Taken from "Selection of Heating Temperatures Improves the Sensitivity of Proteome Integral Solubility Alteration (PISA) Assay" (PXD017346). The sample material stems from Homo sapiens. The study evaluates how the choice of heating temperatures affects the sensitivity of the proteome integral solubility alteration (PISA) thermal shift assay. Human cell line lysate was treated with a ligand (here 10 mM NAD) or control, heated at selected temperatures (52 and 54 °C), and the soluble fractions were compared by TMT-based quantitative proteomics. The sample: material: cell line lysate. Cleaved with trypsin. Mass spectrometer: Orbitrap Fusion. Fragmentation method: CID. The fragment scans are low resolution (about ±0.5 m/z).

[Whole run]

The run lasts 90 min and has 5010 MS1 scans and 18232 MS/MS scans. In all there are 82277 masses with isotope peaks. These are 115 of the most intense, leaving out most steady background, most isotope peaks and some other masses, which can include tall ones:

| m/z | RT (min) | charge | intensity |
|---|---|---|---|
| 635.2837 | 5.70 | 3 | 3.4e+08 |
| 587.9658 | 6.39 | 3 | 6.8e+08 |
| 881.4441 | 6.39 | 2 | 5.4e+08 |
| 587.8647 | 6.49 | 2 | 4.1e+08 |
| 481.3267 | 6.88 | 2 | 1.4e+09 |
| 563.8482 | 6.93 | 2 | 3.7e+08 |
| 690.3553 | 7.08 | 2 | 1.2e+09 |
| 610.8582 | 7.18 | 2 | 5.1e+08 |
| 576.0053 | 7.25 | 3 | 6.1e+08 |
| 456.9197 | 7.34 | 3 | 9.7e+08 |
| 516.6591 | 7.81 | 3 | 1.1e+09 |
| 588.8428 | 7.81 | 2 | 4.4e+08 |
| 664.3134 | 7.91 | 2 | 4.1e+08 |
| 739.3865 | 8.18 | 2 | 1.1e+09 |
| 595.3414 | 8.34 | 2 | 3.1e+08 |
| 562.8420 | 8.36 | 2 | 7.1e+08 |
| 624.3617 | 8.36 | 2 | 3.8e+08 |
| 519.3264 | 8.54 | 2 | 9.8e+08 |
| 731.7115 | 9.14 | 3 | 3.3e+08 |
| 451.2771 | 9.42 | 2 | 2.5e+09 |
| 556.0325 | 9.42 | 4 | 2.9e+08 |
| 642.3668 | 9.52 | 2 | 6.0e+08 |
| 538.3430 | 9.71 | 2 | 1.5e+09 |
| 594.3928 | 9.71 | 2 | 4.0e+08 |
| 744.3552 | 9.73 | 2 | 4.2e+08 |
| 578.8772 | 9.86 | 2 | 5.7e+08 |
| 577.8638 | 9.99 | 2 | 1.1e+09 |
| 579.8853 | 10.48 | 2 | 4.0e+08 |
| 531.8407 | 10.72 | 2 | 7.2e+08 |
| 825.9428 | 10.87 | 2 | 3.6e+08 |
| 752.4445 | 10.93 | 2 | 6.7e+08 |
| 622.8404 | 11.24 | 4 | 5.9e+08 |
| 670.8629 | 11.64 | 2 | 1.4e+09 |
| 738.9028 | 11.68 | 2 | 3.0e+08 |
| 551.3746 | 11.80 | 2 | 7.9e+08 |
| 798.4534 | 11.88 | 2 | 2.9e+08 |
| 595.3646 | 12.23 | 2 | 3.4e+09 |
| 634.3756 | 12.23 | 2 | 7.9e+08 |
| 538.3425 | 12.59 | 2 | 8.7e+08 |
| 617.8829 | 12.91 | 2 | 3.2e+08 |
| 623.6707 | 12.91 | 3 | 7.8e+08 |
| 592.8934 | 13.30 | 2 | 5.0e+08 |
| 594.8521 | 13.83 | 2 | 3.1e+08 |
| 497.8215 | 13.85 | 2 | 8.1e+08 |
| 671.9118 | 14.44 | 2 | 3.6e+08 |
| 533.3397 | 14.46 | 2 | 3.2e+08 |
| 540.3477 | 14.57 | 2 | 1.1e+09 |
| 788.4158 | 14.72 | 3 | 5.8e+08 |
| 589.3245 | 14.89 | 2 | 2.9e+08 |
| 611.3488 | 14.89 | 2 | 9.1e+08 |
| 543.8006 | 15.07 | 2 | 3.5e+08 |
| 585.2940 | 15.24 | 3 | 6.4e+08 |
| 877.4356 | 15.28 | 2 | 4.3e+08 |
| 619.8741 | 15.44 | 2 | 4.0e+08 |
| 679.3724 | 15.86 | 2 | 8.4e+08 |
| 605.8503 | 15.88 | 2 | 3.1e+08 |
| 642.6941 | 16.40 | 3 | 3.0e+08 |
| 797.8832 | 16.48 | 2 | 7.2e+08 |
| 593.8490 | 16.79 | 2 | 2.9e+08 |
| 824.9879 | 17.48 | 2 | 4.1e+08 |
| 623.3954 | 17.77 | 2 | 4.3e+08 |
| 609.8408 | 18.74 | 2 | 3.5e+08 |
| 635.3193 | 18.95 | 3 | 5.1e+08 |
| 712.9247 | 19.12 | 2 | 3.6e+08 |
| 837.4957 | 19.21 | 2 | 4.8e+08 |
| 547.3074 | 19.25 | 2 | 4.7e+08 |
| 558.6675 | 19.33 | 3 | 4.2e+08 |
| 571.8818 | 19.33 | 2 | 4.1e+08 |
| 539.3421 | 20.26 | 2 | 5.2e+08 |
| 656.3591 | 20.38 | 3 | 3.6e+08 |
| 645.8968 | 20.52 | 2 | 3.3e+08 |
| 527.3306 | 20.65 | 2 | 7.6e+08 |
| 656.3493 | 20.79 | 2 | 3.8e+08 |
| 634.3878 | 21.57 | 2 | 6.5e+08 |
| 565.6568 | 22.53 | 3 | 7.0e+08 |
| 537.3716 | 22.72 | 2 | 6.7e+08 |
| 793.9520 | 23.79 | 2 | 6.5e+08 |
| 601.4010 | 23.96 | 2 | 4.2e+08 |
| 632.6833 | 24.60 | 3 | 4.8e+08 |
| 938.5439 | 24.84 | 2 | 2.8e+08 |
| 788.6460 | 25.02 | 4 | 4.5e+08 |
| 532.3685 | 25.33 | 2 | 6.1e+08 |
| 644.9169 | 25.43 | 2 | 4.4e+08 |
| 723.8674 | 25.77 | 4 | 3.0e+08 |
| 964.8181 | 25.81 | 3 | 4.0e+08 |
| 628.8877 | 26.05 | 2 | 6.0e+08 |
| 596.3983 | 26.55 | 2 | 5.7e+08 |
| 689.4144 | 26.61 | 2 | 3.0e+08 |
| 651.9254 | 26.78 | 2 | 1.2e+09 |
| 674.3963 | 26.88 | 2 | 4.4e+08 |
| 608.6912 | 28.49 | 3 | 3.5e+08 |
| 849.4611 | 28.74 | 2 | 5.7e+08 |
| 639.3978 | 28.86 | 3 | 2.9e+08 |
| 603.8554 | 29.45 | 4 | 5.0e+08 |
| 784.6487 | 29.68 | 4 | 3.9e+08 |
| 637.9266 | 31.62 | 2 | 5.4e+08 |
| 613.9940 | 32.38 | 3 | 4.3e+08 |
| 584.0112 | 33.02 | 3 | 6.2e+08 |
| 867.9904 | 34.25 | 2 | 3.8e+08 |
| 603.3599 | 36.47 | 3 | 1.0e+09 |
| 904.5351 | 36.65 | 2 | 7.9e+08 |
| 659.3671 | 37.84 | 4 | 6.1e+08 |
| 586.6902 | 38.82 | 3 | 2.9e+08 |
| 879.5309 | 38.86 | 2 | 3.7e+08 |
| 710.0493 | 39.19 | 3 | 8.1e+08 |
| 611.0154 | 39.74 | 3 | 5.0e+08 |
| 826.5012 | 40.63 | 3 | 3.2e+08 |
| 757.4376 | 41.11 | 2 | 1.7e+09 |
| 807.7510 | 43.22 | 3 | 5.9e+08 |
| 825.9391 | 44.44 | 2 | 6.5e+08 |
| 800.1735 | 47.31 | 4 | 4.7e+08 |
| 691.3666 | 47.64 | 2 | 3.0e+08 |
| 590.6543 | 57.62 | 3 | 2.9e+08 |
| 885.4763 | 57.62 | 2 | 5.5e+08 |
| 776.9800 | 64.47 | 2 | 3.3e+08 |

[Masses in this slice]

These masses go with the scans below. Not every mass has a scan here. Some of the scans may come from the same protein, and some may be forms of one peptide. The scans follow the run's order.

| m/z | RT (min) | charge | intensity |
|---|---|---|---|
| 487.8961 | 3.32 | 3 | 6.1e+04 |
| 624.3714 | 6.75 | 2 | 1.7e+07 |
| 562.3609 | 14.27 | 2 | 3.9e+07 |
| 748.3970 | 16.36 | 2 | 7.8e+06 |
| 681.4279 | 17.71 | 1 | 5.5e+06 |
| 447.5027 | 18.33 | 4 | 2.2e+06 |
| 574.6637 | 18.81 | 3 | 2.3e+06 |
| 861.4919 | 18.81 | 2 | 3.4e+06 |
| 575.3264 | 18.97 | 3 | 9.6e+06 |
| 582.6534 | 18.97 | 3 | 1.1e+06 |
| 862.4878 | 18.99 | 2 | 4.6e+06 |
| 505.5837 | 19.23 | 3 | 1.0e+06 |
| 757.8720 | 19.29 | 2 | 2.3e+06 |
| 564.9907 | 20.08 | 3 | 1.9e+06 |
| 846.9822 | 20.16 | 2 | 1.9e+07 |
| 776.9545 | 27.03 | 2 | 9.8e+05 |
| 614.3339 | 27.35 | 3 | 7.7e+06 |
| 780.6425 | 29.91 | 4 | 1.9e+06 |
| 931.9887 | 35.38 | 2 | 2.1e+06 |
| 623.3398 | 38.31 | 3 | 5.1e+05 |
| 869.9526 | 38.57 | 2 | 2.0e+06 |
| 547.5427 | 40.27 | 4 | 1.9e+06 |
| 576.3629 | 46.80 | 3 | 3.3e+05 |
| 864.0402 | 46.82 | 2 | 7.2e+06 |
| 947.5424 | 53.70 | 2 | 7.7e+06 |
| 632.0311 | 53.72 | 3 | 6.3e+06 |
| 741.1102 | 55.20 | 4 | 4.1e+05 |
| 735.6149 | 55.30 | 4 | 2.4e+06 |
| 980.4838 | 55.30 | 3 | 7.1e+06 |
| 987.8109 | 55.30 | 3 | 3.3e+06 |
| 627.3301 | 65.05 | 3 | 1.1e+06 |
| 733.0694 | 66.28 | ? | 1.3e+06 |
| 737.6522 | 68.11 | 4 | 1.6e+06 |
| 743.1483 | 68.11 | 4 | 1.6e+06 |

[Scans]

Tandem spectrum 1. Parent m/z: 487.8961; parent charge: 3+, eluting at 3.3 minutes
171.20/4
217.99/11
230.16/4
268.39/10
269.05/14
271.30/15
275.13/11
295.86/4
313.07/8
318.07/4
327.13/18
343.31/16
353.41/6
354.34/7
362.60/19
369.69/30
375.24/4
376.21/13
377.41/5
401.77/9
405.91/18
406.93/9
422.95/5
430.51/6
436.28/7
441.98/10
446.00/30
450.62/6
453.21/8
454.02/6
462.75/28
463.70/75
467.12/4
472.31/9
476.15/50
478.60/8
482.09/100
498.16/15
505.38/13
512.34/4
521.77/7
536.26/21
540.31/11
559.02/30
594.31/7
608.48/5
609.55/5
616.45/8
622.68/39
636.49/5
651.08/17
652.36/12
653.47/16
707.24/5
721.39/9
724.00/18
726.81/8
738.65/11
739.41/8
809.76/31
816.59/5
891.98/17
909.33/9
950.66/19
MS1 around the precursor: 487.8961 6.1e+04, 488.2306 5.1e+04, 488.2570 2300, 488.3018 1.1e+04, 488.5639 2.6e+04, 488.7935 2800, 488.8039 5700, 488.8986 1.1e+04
Plausible peptides:
* C(cam)GGAGHIASDC(cam)K(tmt) (confidence 99%)
Peak identities:
b2	217.99
b3	275.13
b7++	327.13
b8++	362.60
y4++	369.69
y1	376.21
b10++	463.70
precursor-H2O+++	482.09
y2	536.26
b6	540.31
y8++	559.02
y9++	594.31
y10++	622.68
y3 or y11++	651.08
y4-NH3	721.39

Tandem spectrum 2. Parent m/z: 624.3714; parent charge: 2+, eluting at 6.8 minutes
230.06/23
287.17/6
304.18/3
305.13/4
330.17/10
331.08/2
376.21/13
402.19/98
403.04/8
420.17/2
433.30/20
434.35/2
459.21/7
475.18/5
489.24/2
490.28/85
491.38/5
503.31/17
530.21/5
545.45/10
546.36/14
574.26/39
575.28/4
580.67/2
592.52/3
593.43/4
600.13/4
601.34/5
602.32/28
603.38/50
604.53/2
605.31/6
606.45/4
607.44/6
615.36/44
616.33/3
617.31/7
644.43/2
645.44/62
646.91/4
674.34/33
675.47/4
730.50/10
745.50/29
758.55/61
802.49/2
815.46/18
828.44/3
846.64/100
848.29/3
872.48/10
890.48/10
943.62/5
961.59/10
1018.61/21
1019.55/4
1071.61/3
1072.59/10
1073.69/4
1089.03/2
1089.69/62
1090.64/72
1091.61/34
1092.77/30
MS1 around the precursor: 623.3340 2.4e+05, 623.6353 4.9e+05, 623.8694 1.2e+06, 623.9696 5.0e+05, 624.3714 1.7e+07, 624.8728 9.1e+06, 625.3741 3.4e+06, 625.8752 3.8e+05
Plausible peptides:
* (tmt)-GDTAALGGK(tmt) (confidence 99%)
Peak identities:
b1	287.17
y1	376.21
b2	402.19
b2 13C	403.04
y2	433.30
y2 13C	434.35
a3	475.18
y3	490.28
y3 13C	491.38
b3	503.31
a4	546.36
b4	574.26
b4 13C	575.28
y4	603.38
y4 13C	604.53
precursor-H2O++	615.36
a5	617.31
b5	645.44
y5	674.34
y5 13C	675.47
y6	745.50
b6	758.55
b7	815.46
y7-H2O	828.44
y7	846.64
b8	872.48
y8-H2O	943.62
y8	961.59

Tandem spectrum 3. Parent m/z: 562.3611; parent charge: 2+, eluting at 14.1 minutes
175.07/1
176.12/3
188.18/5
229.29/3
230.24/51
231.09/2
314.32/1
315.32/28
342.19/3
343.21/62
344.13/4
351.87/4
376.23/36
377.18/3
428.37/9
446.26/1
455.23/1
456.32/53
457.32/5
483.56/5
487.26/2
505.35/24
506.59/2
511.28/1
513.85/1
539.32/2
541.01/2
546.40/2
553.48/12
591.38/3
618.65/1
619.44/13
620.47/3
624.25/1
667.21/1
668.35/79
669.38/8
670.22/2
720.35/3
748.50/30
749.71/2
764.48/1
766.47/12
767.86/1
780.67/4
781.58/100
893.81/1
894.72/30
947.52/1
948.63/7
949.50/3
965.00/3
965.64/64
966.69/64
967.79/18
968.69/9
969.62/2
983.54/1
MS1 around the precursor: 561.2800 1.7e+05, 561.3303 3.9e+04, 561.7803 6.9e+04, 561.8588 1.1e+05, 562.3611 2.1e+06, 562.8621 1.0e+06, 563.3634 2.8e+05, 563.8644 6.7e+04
Plausible peptides:
* (tmt)-LLGVHSLR (confidence 85%)
Peak identities:
a1	315.32
b1	343.21
a2	428.37
b2	456.32
b2 13C	457.32
precursor-H2O++	553.48
y6	668.35
y6 13C	669.38
y7	781.58

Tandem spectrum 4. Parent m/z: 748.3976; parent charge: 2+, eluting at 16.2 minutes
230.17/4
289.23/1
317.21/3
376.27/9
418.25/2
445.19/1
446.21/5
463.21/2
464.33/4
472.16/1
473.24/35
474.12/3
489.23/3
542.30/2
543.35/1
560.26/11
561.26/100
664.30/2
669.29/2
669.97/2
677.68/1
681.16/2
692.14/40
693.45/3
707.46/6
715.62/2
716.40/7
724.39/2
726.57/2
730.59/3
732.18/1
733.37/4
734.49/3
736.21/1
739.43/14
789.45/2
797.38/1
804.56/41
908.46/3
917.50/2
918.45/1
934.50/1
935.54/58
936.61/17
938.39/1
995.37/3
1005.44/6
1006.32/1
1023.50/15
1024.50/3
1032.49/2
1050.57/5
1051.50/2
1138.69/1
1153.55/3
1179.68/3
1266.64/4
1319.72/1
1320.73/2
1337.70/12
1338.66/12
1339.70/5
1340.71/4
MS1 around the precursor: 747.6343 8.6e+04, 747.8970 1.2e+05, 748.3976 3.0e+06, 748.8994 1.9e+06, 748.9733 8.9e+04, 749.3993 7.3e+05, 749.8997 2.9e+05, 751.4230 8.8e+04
Plausible peptides:
* (tmt)-SEDMPFSPK(tmt) (confidence 99%)
Peak identities:
a1	289.23
b1	317.21
y1	376.27
b2	446.21
y2	473.24
y2 13C	474.12
y3-H2O	542.30
y3	560.26
b3	561.26
b4	692.14
y4	707.46
precursor-H2O++	739.43
b5	789.45
y5	804.56
a6	908.46
y6-H2O	917.50
y6	935.54
y6 13C	936.61
b7-H2O	1005.44
b7-H2O 13C	1006.32
b7	1023.50
b7 13C	1024.50
y7	1050.57
y7 13C	1051.50
y8	1179.68

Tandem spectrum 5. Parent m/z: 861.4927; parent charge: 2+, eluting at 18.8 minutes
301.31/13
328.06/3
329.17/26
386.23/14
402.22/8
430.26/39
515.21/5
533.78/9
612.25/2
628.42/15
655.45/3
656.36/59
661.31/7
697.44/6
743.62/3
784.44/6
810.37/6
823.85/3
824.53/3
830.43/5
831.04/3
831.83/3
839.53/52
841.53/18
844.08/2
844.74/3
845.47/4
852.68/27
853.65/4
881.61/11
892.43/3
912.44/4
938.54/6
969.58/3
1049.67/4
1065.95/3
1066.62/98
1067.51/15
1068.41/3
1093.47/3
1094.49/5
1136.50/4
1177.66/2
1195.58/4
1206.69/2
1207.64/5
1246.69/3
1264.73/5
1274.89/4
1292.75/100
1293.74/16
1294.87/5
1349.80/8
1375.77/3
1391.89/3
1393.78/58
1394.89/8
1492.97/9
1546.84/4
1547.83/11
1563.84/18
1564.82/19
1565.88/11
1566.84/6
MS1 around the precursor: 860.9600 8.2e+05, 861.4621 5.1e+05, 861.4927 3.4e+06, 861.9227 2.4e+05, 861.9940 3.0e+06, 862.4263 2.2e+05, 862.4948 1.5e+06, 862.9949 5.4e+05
Plausible peptides:
* (tmt)-VTPEPGAGPTQGLLR (confidence 99%)
Peak identities:
a1	301.31
b1	329.17
a2	402.22
b2	430.26
y11++	533.78
a4	628.42
b4	656.36
y14++	697.44
y7	784.44
b6	810.37
y8-NH3	824.53
y8	841.53
precursor-H2O++	852.68
b7	881.61
y9	912.44
b8	938.54
y10	969.58
y11-NH3	1049.67
y11	1066.62
y11 13C	1067.51
b10	1136.50
y12-H2O	1177.66
y12	1195.58
b11-H2O	1246.69
b11	1264.73
y13	1292.75
y13 13C	1293.74
y14-H2O	1375.77
y14	1393.78
y14 13C	1394.89
b14	1547.83

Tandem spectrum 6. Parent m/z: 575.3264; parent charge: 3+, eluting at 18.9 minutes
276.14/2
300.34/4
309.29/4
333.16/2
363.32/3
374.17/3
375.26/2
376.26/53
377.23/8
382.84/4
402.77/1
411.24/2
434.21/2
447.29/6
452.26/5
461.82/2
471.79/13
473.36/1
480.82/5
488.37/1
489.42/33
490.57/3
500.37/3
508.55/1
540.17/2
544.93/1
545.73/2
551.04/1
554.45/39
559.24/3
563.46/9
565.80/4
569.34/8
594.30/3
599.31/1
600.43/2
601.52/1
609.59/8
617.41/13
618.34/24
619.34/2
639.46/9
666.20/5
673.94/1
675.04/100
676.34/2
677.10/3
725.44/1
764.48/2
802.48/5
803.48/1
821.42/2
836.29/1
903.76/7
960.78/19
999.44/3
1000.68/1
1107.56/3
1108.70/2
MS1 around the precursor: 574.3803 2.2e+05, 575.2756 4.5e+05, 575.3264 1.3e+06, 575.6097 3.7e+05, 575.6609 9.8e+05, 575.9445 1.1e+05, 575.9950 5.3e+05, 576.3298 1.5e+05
Plausible peptides:
* (tmt)-ETVNETGFQLK(tmt) (confidence 99%)
Peak identities:
y3++	309.29
y1	376.26
y1 13C	377.23
y4++	382.84
y5++	411.24
b6++	452.26
b7-H2O++	471.79
b7++	480.82
y2	489.42
y2 13C	490.57
b8++	554.45
b3	559.24
y3	617.41
b9++	618.34
b10++	675.04
y4	764.48
b5	802.48
b5 13C	803.48
b7	960.78
b8	1107.56
b8 13C	1108.70

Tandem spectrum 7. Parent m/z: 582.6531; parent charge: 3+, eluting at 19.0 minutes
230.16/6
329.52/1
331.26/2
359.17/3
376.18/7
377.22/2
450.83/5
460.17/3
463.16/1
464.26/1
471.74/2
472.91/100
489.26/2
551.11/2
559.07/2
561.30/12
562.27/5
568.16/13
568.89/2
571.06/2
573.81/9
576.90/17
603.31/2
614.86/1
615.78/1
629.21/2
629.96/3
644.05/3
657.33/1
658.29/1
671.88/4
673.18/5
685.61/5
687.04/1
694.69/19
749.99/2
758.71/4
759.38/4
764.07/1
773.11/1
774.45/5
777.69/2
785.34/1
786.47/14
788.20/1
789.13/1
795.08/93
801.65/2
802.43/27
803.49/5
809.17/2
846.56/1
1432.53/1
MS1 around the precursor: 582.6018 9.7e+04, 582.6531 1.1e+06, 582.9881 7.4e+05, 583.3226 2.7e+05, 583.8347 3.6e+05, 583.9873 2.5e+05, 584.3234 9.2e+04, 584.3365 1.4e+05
Plausible peptides: unknown

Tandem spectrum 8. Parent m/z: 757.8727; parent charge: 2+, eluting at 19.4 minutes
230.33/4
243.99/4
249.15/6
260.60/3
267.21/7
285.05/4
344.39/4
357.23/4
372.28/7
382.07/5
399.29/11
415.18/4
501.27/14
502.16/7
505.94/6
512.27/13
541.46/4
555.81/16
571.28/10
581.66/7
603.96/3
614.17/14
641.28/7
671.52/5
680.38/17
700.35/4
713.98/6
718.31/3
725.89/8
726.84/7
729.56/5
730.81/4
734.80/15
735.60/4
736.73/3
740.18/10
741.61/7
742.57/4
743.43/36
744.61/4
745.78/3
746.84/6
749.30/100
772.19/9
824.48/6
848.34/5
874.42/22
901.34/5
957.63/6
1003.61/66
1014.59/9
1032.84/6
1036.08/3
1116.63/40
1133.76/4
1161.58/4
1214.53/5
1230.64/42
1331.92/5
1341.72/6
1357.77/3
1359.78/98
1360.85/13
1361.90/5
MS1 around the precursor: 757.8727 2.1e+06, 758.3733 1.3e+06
Plausible peptides:
* (tmt)-AAELEMELNEH (confidence 99%)
Peak identities:
y2-H2O	267.21
y2	285.05
a2	344.39
b2	372.28
y3-NH3	382.07
y3	399.29
b3	501.27
y4	512.27
b4	614.17
y5	641.28
b5	743.43
b5 13C	744.61
precursor-H2O++	749.30
y6	772.19
b6	874.42
y7	901.34
b7	1003.61
y8	1014.59
b8	1116.63
y10	1214.53
b9	1230.64
b10-H2O	1341.72
b10	1359.78
b10 13C	1360.85

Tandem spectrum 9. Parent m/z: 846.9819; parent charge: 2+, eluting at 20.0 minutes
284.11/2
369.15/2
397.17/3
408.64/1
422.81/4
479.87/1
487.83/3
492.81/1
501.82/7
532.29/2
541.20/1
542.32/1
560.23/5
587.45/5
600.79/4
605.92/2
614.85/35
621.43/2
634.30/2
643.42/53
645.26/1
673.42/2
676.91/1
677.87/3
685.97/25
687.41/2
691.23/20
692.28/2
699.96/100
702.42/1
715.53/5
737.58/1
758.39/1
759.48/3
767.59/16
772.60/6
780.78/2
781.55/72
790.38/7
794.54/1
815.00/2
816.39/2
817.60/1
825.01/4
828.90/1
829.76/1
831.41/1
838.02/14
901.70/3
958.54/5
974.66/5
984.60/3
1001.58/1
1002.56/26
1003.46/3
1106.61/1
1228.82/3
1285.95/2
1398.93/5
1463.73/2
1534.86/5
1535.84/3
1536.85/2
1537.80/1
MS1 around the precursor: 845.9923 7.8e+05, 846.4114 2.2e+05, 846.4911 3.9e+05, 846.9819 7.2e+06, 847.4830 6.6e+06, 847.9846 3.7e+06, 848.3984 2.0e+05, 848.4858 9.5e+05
Plausible peptides:
* (tmt)-K(tmt)QEGTPEGLYL (confidence 90%)
Peak identities:
b5++	501.82
b1	587.45
b7++	614.85
b8++	643.42
y6	691.23
y6 13C	692.28
b9++	699.96
b2	715.53
b10++	781.55
a3	816.39
precursor-H2O++	838.02
b4	901.70
a5	974.66
b5-H2O	984.60
b5	1002.56
b5 13C	1003.46
b7	1228.82
b8	1285.95
b9	1398.93

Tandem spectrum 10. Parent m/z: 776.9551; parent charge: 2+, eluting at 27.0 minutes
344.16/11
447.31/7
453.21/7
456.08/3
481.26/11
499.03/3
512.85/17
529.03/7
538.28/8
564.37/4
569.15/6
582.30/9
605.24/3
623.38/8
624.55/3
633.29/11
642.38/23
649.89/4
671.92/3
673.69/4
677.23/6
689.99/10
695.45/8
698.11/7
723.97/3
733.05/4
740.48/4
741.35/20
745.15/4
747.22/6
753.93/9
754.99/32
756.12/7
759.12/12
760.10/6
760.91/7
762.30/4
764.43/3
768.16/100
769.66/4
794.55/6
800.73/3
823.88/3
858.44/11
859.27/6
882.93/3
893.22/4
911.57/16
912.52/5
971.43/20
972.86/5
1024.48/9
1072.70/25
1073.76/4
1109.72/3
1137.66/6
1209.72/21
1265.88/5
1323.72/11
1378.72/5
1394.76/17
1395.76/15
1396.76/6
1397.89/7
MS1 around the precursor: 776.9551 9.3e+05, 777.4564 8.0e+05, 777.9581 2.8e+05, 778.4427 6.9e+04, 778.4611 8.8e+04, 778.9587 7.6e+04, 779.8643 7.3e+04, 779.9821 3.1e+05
Plausible peptides:
* (tmt)-NHTLSELLQLR (confidence 99%)
Peak identities:
b1	344.16
a2	453.21
b2	481.26
b7++	512.85
b3-H2O	564.37
b3	582.30
b9++	633.29
y5	642.38
b10++	689.99
b4	695.45
b5-H2O	764.43
precursor-H2O++	768.16
y7	858.44
y7 13C	859.27
b6	911.57
b6 13C	912.52
y8	971.43
b7	1024.48
y9	1072.70
y9 13C	1073.76
a8	1109.72
b8	1137.66
y10	1209.72
b10	1378.72

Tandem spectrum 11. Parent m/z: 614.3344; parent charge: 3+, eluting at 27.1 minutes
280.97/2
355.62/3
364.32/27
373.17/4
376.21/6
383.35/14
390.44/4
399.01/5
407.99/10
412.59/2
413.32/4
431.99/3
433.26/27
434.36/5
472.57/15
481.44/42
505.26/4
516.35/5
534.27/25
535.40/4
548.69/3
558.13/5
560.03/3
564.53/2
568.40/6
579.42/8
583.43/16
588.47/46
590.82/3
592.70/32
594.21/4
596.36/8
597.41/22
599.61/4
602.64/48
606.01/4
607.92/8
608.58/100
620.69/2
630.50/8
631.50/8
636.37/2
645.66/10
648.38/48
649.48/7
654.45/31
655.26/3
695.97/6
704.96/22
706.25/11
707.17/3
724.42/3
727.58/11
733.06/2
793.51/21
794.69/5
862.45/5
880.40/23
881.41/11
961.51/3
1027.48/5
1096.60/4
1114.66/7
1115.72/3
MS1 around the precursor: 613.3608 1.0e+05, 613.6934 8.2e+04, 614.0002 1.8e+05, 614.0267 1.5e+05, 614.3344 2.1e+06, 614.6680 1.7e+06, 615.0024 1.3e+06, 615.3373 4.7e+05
Plausible peptides:
* (tmt)-LTFDSSFS(-h2o)PNTGK(tmt) (confidence 55%)
* (tmt)-LTFDSSFSPNT(-h2o)GK(tmt) (confidence 10%)
Peak identities (first sequence):
y5++	373.17
y1	376.21
y6++	407.99
y2	433.26
y2 13C	434.36
y7++	481.44
b7-H2O++	505.26
y3	534.27
y3 13C	535.40
b8++	548.69
y9++	568.40
b9-H2O++	588.47
b9++	597.41
precursor-H2O+++	608.58
y4	648.38
y4 13C	649.48
b10++	654.45
b11++	704.96
b4	706.25
b4 13C	707.17
b5	793.51
b5 13C	794.69
b6-H2O	862.45
b6	880.40
b6 13C	881.41
y7	961.51
b7	1027.48
b8	1096.60

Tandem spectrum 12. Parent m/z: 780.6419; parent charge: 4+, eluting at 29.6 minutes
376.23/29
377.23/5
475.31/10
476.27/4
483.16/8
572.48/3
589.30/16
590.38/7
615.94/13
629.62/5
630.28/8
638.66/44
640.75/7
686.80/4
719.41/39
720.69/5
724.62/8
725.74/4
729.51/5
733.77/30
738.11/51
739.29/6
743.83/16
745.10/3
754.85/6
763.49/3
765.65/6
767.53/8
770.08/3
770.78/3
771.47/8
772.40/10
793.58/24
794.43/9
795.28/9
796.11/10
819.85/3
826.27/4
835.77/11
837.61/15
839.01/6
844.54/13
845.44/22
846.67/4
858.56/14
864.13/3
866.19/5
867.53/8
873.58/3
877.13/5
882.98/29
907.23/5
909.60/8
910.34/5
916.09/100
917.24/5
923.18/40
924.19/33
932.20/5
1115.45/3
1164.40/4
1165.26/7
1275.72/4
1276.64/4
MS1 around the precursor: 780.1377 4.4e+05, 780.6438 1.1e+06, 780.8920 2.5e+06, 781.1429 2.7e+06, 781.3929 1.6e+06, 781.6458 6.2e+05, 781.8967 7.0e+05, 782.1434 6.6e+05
Plausible peptides:
* (tmt)-ARTSSFAEPGGGGGGGGGGPGGSASGPGGTGGGK(tmt) via the M+1 peak (confidence 35%)
* (tmt)-HWWRC(cam)NGPC(cam)QHRPPYYGYVK(tmt) (confidence 5%)
Peak identities (first sequence):
y1	376.23
y1 13C	377.23
b9++	589.30
y5-H2O	630.28
y14++	638.66
y17++	743.83
y18++	772.40
b18++	845.44
y14	1275.72
y14 13C	1276.64

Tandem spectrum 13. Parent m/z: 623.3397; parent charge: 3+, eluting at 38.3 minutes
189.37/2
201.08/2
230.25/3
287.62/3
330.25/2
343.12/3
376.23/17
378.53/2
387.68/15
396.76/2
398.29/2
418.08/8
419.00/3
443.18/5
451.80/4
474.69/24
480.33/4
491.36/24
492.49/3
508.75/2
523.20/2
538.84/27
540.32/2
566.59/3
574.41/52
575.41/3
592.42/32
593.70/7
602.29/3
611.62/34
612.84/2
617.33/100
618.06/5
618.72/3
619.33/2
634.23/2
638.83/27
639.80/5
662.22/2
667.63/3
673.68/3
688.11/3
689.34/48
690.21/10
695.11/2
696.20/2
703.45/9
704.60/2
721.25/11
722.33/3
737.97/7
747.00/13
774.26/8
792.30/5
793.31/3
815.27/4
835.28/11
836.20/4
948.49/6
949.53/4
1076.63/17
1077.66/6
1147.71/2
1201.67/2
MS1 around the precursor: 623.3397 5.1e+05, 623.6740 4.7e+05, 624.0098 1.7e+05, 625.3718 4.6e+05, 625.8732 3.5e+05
Plausible peptides:
* (tmt)-ELTDFLQAETDK(tmt) (confidence 99%)
Peak identities:
y1	376.23
y5++	396.76
b6++	474.69
y2	491.36
y2 13C	492.49
b7++	538.84
b8++	574.41
y3	592.42
precursor-H2O+++	617.33
b9++	638.83
b10++	689.34
y4-H2O	703.45
y4-H2O 13C	704.60
y4	721.25
y4 13C	722.33
b11-H2O++	737.97
b11++	747.00
y5-H2O	774.26
y5	792.30
y5 13C	793.31
b5	835.28
b5 13C	836.20
b6	948.49
b6 13C	949.53
b7	1076.63
b7 13C	1077.66
b8	1147.71

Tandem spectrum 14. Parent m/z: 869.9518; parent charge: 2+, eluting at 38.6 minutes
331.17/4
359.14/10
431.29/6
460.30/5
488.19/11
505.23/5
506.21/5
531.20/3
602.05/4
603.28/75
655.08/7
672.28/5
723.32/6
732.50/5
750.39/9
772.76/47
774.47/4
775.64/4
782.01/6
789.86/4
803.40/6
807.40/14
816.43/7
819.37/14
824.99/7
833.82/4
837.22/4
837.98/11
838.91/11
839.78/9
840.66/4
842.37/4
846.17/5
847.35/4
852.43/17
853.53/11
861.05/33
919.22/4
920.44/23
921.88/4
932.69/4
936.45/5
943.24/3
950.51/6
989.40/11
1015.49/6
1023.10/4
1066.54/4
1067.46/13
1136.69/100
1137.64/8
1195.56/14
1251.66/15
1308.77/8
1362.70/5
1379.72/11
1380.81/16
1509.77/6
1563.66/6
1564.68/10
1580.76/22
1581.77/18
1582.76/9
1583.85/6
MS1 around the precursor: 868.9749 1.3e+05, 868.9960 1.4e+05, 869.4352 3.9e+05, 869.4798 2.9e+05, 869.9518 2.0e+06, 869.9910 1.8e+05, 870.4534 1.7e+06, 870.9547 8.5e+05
Plausible peptides:
* (tmt)-EEDFGLFQLAGQR (confidence 99%)
Peak identities:
a1	331.17
b1	359.14
y4	431.29
a2	460.30
b2	488.19
b3	603.28
y6	672.28
b4-H2O	732.50
b4	750.39
b5	807.40
y7	819.37
precursor-H2O++	861.05
b6	920.44
y8	932.69
y9	989.40
b7	1067.46
y10	1136.69
y10 13C	1137.64
b8	1195.56
y11	1251.66
b9	1308.77
b10	1379.72
y12	1380.81
b12	1564.68

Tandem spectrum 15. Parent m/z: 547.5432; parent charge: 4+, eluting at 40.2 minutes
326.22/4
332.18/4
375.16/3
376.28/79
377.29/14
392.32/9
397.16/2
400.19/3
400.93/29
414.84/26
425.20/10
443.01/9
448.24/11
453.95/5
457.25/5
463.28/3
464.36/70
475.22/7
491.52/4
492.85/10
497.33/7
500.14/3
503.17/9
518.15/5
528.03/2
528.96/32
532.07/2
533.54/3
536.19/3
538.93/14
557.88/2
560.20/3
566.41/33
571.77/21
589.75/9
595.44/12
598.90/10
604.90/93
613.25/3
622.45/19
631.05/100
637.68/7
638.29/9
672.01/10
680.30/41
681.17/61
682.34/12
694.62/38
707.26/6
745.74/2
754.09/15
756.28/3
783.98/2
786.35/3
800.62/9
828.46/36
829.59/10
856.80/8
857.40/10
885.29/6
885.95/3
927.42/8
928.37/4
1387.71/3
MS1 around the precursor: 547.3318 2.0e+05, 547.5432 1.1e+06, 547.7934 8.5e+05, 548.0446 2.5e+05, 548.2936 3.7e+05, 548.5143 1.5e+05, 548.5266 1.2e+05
Plausible peptides:
* (tmt)-NSSYFVEW(diox)IPNNVK(tmt) (confidence 90%)
Peak identities:
y1	376.28
y1 13C	377.29
y5++	400.93
b5++	414.84
b6++	464.36
y2	475.22
b3	518.15
b7++	528.96
y7++	566.41
y8++	631.05
b8++	638.29
y9++	680.30
b9++	694.62
y10++	754.09
y5	800.62
b5	828.46
b5 13C	829.59
b12++	857.40
b6	927.42
b6 13C	928.37
b9	1387.71

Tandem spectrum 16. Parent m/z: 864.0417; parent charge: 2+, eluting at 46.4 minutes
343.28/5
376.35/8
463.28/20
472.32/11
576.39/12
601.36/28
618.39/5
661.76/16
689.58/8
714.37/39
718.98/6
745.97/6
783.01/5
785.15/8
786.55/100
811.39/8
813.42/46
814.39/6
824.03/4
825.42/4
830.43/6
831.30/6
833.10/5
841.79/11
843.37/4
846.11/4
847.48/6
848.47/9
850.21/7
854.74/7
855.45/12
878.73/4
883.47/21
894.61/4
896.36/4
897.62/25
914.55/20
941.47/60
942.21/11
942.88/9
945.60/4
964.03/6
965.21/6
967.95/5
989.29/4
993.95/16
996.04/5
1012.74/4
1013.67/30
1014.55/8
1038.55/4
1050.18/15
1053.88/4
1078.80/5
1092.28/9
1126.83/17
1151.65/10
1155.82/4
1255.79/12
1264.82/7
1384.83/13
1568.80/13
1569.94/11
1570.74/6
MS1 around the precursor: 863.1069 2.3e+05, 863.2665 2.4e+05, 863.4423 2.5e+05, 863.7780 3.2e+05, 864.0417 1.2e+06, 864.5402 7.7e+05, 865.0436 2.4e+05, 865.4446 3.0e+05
Plausible peptides:
* (tmt)-LEEIVQPIISK(tmt) (confidence 99%)
Peak identities:
b1	343.28
y1	376.35
y2	463.28
b2	472.32
y3	576.39
b3	601.36
y4	689.58
b4	714.37
y5	786.55
b5	813.42
b5 13C	814.39
y6-NH3	897.62
y6	914.55
b6	941.47
y7	1013.67
y7 13C	1014.55
b7	1038.55
y8	1126.83
b8	1151.65
y9	1255.79
b9	1264.82
y10	1384.83

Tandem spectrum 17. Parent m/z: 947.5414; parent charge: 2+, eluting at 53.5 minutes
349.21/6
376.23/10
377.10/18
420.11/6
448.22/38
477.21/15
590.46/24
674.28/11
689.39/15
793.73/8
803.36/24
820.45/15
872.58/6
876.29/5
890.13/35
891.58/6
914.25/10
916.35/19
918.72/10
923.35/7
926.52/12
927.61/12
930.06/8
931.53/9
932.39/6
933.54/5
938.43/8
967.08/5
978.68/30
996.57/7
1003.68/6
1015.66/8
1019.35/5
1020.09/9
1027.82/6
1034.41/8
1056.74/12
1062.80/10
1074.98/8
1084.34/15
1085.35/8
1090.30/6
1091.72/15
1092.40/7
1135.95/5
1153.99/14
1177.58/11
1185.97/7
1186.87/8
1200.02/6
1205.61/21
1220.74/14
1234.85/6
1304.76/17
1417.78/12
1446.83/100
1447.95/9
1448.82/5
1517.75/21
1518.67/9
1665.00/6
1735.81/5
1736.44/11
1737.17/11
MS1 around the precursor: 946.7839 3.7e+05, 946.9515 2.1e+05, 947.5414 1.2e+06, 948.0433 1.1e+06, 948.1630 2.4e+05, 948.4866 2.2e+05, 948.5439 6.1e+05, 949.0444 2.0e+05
Plausible peptides:
* (tmt)-FAPEEISAMVLTK(tmt) (confidence 99%)
Peak identities:
a1	349.21
y1	376.23
b1	377.10
a2	420.11
b2	448.22
y2	477.21
y3	590.46
b4	674.28
y4	689.39
b5	803.36
y5	820.45
y6	891.58
b6	916.35
precursor-H2O++	938.43
y7	978.68
b7	1003.68
y8	1091.72
a9	1177.58
b9	1205.61
y9	1220.74
b10	1304.76
b11	1417.78
y11	1446.83
y11 13C	1447.95
y12	1517.75

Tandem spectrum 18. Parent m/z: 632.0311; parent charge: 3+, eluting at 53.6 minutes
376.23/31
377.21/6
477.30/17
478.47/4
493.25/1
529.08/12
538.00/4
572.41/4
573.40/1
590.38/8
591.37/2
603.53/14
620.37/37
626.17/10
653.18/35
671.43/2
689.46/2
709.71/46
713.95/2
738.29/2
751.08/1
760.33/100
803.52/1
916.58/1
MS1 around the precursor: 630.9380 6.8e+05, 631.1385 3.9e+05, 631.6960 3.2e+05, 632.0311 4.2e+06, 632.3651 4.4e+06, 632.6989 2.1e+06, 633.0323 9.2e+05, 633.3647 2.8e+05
The same neutral mass as scan 17, in a different charge state and at about the same time. Shared peaks include that scan's y1, y2, y3 and y4.
Plausible peptides:
* (tmt)-FAPEEISAMVLTK(tmt) (confidence 99%)
Peak identities:
y1	376.23
y2	477.30
y2 13C	478.47
b8-H2O++	529.08
y3-H2O	572.41
y3-H2O 13C	573.40
y3	590.38
y3 13C	591.37
b9++	603.53
precursor-H2O+++	626.17
b10++	653.18
y4	689.46
b11++	709.71
b12++	760.33

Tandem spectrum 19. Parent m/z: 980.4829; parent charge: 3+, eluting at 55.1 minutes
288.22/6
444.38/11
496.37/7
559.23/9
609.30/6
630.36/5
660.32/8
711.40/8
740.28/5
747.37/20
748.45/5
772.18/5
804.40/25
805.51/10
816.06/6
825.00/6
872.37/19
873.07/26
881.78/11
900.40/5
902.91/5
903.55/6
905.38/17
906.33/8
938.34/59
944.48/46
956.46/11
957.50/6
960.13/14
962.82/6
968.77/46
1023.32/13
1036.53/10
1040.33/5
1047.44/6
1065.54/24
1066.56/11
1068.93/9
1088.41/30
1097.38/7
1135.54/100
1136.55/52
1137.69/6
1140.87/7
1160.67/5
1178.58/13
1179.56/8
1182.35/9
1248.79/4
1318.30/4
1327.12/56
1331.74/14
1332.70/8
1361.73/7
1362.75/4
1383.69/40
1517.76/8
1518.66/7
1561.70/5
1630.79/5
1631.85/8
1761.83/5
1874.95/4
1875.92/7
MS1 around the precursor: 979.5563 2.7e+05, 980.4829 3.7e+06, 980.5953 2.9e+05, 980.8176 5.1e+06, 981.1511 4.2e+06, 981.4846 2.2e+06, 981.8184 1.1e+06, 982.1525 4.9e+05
Plausible peptides:
* (tmt)-AESIDC(cam)MVPVTESLLC(cam)TGSTDGVIR (confidence 99%)
Peak identities:
y2	288.22
y4	444.38
y5	559.23
b4	630.36
y6	660.32
y7	747.37
y7 13C	748.45
y8	804.40
y8 13C	805.51
b13-H2O++	816.06
b13++	825.00
b14-H2O++	872.37
b14++	881.78
y17++	902.91
b6 or y9	905.38
b15++	938.34
b7	1036.53
y10-H2O	1047.44
y10	1065.54
y10 13C	1066.56
b17++	1068.93
b8	1135.54
b8 13C	1136.55
y11-H2O	1160.67
y11	1178.58
y11 13C	1179.56
b20-H2O++	1182.35
b21++	1248.79
b23++	1327.12
b10	1331.74
b10 13C	1332.70
y13-NH3	1361.73
y13-NH3 13C	1362.75
b12	1561.70
b13-H2O	1630.79
b14	1761.83
b15	1874.95

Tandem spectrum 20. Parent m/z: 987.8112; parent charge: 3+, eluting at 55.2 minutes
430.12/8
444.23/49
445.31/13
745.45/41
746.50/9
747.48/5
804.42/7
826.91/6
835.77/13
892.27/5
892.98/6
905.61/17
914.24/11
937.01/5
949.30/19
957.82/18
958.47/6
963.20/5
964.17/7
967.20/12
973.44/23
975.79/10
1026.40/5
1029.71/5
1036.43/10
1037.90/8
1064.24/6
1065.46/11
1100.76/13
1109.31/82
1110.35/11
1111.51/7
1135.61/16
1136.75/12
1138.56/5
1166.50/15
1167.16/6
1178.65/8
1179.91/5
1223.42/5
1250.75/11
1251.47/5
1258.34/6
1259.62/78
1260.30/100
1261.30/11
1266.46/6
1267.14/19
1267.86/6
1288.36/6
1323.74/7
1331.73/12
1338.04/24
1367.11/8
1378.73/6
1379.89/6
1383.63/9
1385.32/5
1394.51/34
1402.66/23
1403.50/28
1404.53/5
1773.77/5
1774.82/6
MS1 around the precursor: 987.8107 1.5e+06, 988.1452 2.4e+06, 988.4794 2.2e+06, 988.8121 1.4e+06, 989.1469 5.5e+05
Against scan 19, this peptide measures about 21.98 Da heavier. Shared peaks include that scan's b7, b8, b10, y4, y8, y10 and y11. Shifted by that mass, divided by the ion's charge: that scan's b13++ to 835.77, b15++ to 949.30, b21++ to 1259.62, b23++ to 1338.04, y17++ to 914.24.
Plausible peptides:
* (tmt)-AESIDC(cam)MVPVTESLLC(cam)TGSTDGVIR with a sodium ion in place of a proton (+21.982 Da) (unlocalised) (confidence 90%)
Peak identities:
b2	430.12
y4	444.23
y4 13C	445.31
b5	745.45
b5 13C	746.50
y8	804.42
b13-H2O++	826.91
b13++	835.77
y9 or b6	905.61
y17++	914.24
b15++	949.30
b7	1036.43
y10	1065.46
y20++	1109.31
b8	1135.61
b8 13C	1136.75
y21++	1166.50
y11	1178.65
y22++	1223.42
b21-H2O++	1250.75
b21++	1259.62
b22++	1288.36
b10	1331.73
b23++	1338.04
y13	1378.73
y13 13C	1379.89
b24-H2O++	1385.32
b24++	1394.51

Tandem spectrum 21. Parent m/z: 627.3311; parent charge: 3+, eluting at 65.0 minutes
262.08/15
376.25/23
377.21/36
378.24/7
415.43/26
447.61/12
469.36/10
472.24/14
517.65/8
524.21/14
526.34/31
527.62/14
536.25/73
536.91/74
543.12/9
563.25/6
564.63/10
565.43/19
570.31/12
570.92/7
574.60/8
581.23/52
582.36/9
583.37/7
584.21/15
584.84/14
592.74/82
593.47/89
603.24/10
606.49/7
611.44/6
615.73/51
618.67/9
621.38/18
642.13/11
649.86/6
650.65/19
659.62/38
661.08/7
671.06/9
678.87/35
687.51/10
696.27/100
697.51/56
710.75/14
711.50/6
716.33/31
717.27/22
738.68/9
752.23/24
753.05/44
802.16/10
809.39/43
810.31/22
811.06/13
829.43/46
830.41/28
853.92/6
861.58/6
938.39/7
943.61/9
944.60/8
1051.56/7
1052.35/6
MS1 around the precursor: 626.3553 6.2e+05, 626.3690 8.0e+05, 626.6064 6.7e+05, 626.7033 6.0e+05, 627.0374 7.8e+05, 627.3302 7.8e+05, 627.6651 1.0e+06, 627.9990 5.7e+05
Plausible peptides:
* (tmt)-MLELLNQLDGFDSR (confidence 99%)
Peak identities:
y2	262.08
y3	377.21
y3 13C	378.24
y8++	469.36
y4	524.21
y9++	526.34
b7++	536.25
y5-H2O	563.25
y5	581.23
y5 13C	582.36
b8++	592.74
b3	603.24
precursor-H2O+++	621.38
b9++	650.65
b10++	678.87
y6	696.27
b4	716.33
y7	809.39
y7 13C	810.31
b5	829.43
b5 13C	830.41
b13++	853.92
b6	943.61
y9	1051.56

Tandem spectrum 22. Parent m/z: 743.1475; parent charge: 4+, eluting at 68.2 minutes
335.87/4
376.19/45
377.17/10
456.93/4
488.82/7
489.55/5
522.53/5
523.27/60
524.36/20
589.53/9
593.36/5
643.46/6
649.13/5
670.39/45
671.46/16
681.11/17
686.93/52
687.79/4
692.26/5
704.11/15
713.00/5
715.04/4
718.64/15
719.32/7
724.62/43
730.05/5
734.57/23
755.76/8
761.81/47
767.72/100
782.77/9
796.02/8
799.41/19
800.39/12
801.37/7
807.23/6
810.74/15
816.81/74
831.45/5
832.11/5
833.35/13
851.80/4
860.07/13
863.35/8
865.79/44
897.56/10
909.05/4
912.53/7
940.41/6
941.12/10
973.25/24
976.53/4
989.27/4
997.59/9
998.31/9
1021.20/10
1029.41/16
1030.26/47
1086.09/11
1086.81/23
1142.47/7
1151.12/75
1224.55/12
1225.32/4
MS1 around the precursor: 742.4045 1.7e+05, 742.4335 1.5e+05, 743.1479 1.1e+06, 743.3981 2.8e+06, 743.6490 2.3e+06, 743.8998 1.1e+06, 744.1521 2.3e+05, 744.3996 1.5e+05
Plausible peptides:
* (tmt)-TVYVGNLNSQTTTADQLLEFFK(tmt) plus a sodium ion in place of a proton (+21.982 Da), site not determined (confidence 90%)
Peak identities:
y3++	335.87
y1	376.19
y1 13C	377.17
y5++	456.93
y2	523.27
y2 13C	524.36
b9++	589.53
b3	593.36
y3	670.39
y3 13C	671.46
b4	692.26
b11++	704.11
y11++	782.77
b13-H2O++	796.02
y4	799.41
y4 13C	800.39
b14-H2O++	831.45
y12++	833.35
b6	863.35
b15++	909.05
y5	912.53
y14++	940.41
b16++	973.25
b7	976.53
y15++	997.59
b17++	1029.41
b18++	1086.09
b20++	1224.55

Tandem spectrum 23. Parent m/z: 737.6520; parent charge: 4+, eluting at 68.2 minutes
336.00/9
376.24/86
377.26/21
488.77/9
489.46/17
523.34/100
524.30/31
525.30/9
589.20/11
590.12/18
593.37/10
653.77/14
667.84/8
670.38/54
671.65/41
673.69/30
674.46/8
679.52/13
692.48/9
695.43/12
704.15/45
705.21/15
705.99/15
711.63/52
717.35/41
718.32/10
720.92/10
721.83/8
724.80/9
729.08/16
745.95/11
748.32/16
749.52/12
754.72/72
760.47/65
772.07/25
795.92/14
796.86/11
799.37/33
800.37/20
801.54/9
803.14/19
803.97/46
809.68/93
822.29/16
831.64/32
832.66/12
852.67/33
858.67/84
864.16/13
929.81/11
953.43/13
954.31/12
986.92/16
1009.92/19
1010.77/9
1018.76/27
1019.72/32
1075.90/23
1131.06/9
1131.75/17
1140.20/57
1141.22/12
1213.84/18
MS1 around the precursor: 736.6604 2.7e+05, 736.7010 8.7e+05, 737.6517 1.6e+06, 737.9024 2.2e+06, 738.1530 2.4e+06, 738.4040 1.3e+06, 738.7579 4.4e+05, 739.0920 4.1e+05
Against scan 22, the neutral mass is about 21.98 Da lighter. Recurring here: scan 22's b3, b4, b11++, y1, y2, y3 and y4. Moved by the same mass, divided by the ion's charge: scan 22's b17++ to 1018.76, y12++ to 822.29, y14++ to 929.81, y15++ to 986.92.
Plausible peptides:
* (tmt)-TVYVGNLNSQTTTADQLLEFFK(tmt) (confidence 99%)
Peak identities:
y1	376.24
y1 13C	377.26
y2	523.34
y2 13C	524.30
b3	593.37
y3	670.38
b4	692.48
b11++	704.15
y10++	720.92
b12++	754.72
b13-H2O++	795.92
y4	799.37
y4 13C	800.37
y12++	822.29
b14-H2O++	831.64
y14++	929.81
y15++	986.92
b17++	1018.76

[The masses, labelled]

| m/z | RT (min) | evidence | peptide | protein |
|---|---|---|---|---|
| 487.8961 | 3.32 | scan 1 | C(cam)GGAGHIASDC(cam)K(tmt) | SF1 |
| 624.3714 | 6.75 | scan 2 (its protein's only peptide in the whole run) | (tmt)-GDTAALGGK(tmt) | CNPY3 (rests on one peptide) |
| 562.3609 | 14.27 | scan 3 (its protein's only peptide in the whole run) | (tmt)-LLGVHSLR | PIP5KL1 (rests on one peptide) |
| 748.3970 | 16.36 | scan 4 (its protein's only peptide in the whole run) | (tmt)-SEDMPFSPK(tmt) | TP53BP1 (rests on one peptide) |
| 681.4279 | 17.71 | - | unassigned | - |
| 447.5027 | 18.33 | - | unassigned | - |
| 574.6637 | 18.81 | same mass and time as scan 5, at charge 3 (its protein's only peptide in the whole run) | (tmt)-VTPEPGAGPTQGLLR | GATAD2A (rests on one peptide) |
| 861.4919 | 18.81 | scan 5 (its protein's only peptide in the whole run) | (tmt)-VTPEPGAGPTQGLLR | GATAD2A (rests on one peptide) |
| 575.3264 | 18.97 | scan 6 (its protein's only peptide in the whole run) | (tmt)-ETVNETGFQLK(tmt) | SNX4 (rests on one peptide) |
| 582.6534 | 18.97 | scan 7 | unassigned | - |
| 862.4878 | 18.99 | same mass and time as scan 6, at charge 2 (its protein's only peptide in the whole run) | (tmt)-ETVNETGFQLK(tmt) | SNX4 (rests on one peptide) |
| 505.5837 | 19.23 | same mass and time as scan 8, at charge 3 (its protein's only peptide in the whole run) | (tmt)-AAELEMELNEH | PFDN2 (rests on one peptide) |
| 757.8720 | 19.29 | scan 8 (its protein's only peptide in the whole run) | (tmt)-AAELEMELNEH | PFDN2 (rests on one peptide) |
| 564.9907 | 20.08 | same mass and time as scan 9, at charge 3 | (tmt)-K(tmt)QEGTPEGLYL | PSMC1 |
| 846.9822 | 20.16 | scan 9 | (tmt)-K(tmt)QEGTPEGLYL | PSMC1 |
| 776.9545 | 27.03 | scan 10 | (tmt)-NHTLSELLQLR | TRIM47 |
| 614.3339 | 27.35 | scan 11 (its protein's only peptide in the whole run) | (tmt)-LTFDSSFS(-h2o)PNTGK(tmt) (uncertain) | VDAC1, if the peptide is right (rests on one peptide) |
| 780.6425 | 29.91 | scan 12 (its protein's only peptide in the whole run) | (tmt)-ARTSSFAEPGGGGGGGGGGPGGSASGPGGTGGGK(tmt) via the M+1 peak (only a guess) | GSK3A, if the peptide is right (rests on one peptide) |
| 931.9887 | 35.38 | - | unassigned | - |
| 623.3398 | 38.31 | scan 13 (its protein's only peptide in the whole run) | (tmt)-ELTDFLQAETDK(tmt) | FOSL1 (rests on one peptide) |
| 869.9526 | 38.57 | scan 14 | (tmt)-EEDFGLFQLAGQR | GLMN |
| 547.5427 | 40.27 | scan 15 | (tmt)-NSSYFVEW(diox)IPNNVK(tmt) | TUBB (or a close relative) |
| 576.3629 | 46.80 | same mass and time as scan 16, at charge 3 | (tmt)-LEEIVQPIISK(tmt) | HSPA5 |
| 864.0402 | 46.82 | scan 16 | (tmt)-LEEIVQPIISK(tmt) | HSPA5 |
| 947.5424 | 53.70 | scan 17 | (tmt)-FAPEEISAMVLTK(tmt) | HSPA5 |
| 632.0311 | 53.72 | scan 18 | (tmt)-FAPEEISAMVLTK(tmt) | HSPA5 |
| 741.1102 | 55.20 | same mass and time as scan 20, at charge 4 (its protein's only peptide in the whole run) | (tmt)-AESIDC(cam)MVPVTESLLC(cam)TGSTDGVIR plus a sodium ion in place of a proton (+21.982 Da), site not determined | WDR55 (rests on one peptide) |
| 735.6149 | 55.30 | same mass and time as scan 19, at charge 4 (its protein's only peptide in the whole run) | (tmt)-AESIDC(cam)MVPVTESLLC(cam)TGSTDGVIR | WDR55 (rests on one peptide) |
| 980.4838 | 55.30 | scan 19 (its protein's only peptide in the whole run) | (tmt)-AESIDC(cam)MVPVTESLLC(cam)TGSTDGVIR | WDR55 (rests on one peptide) |
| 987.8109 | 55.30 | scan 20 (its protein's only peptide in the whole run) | (tmt)-AESIDC(cam)MVPVTESLLC(cam)TGSTDGVIR + a sodium ion in place of a proton (+21.982 Da) (site open) | WDR55 (rests on one peptide) |
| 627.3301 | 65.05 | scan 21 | (tmt)-MLELLNQLDGFDSR | PSMC1 |
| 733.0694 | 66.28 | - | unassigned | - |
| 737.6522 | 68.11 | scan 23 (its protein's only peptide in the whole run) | (tmt)-TVYVGNLNSQTTTADQLLEFFK(tmt) | SREK1 (rests on one peptide) |
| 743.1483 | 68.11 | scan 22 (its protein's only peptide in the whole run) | (tmt)-TVYVGNLNSQTTTADQLLEFFK(tmt) with a sodium ion in place of a proton (+21.982 Da); the site is not settled | SREK1 (rests on one peptide) |

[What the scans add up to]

- Scans 9 and 21: 2 peptides of 26S proteasome regulatory subunit 4 (PSMC1, P62191). These scans cover residues 309-322 and 430-440 of its 440 residues.
- Scans 16, 17 and 18: 2 peptides of Endoplasmic reticulum chaperone BiP (HSPA5, P11021). These scans cover residues 140-152 and 623-633 of its 654 residues.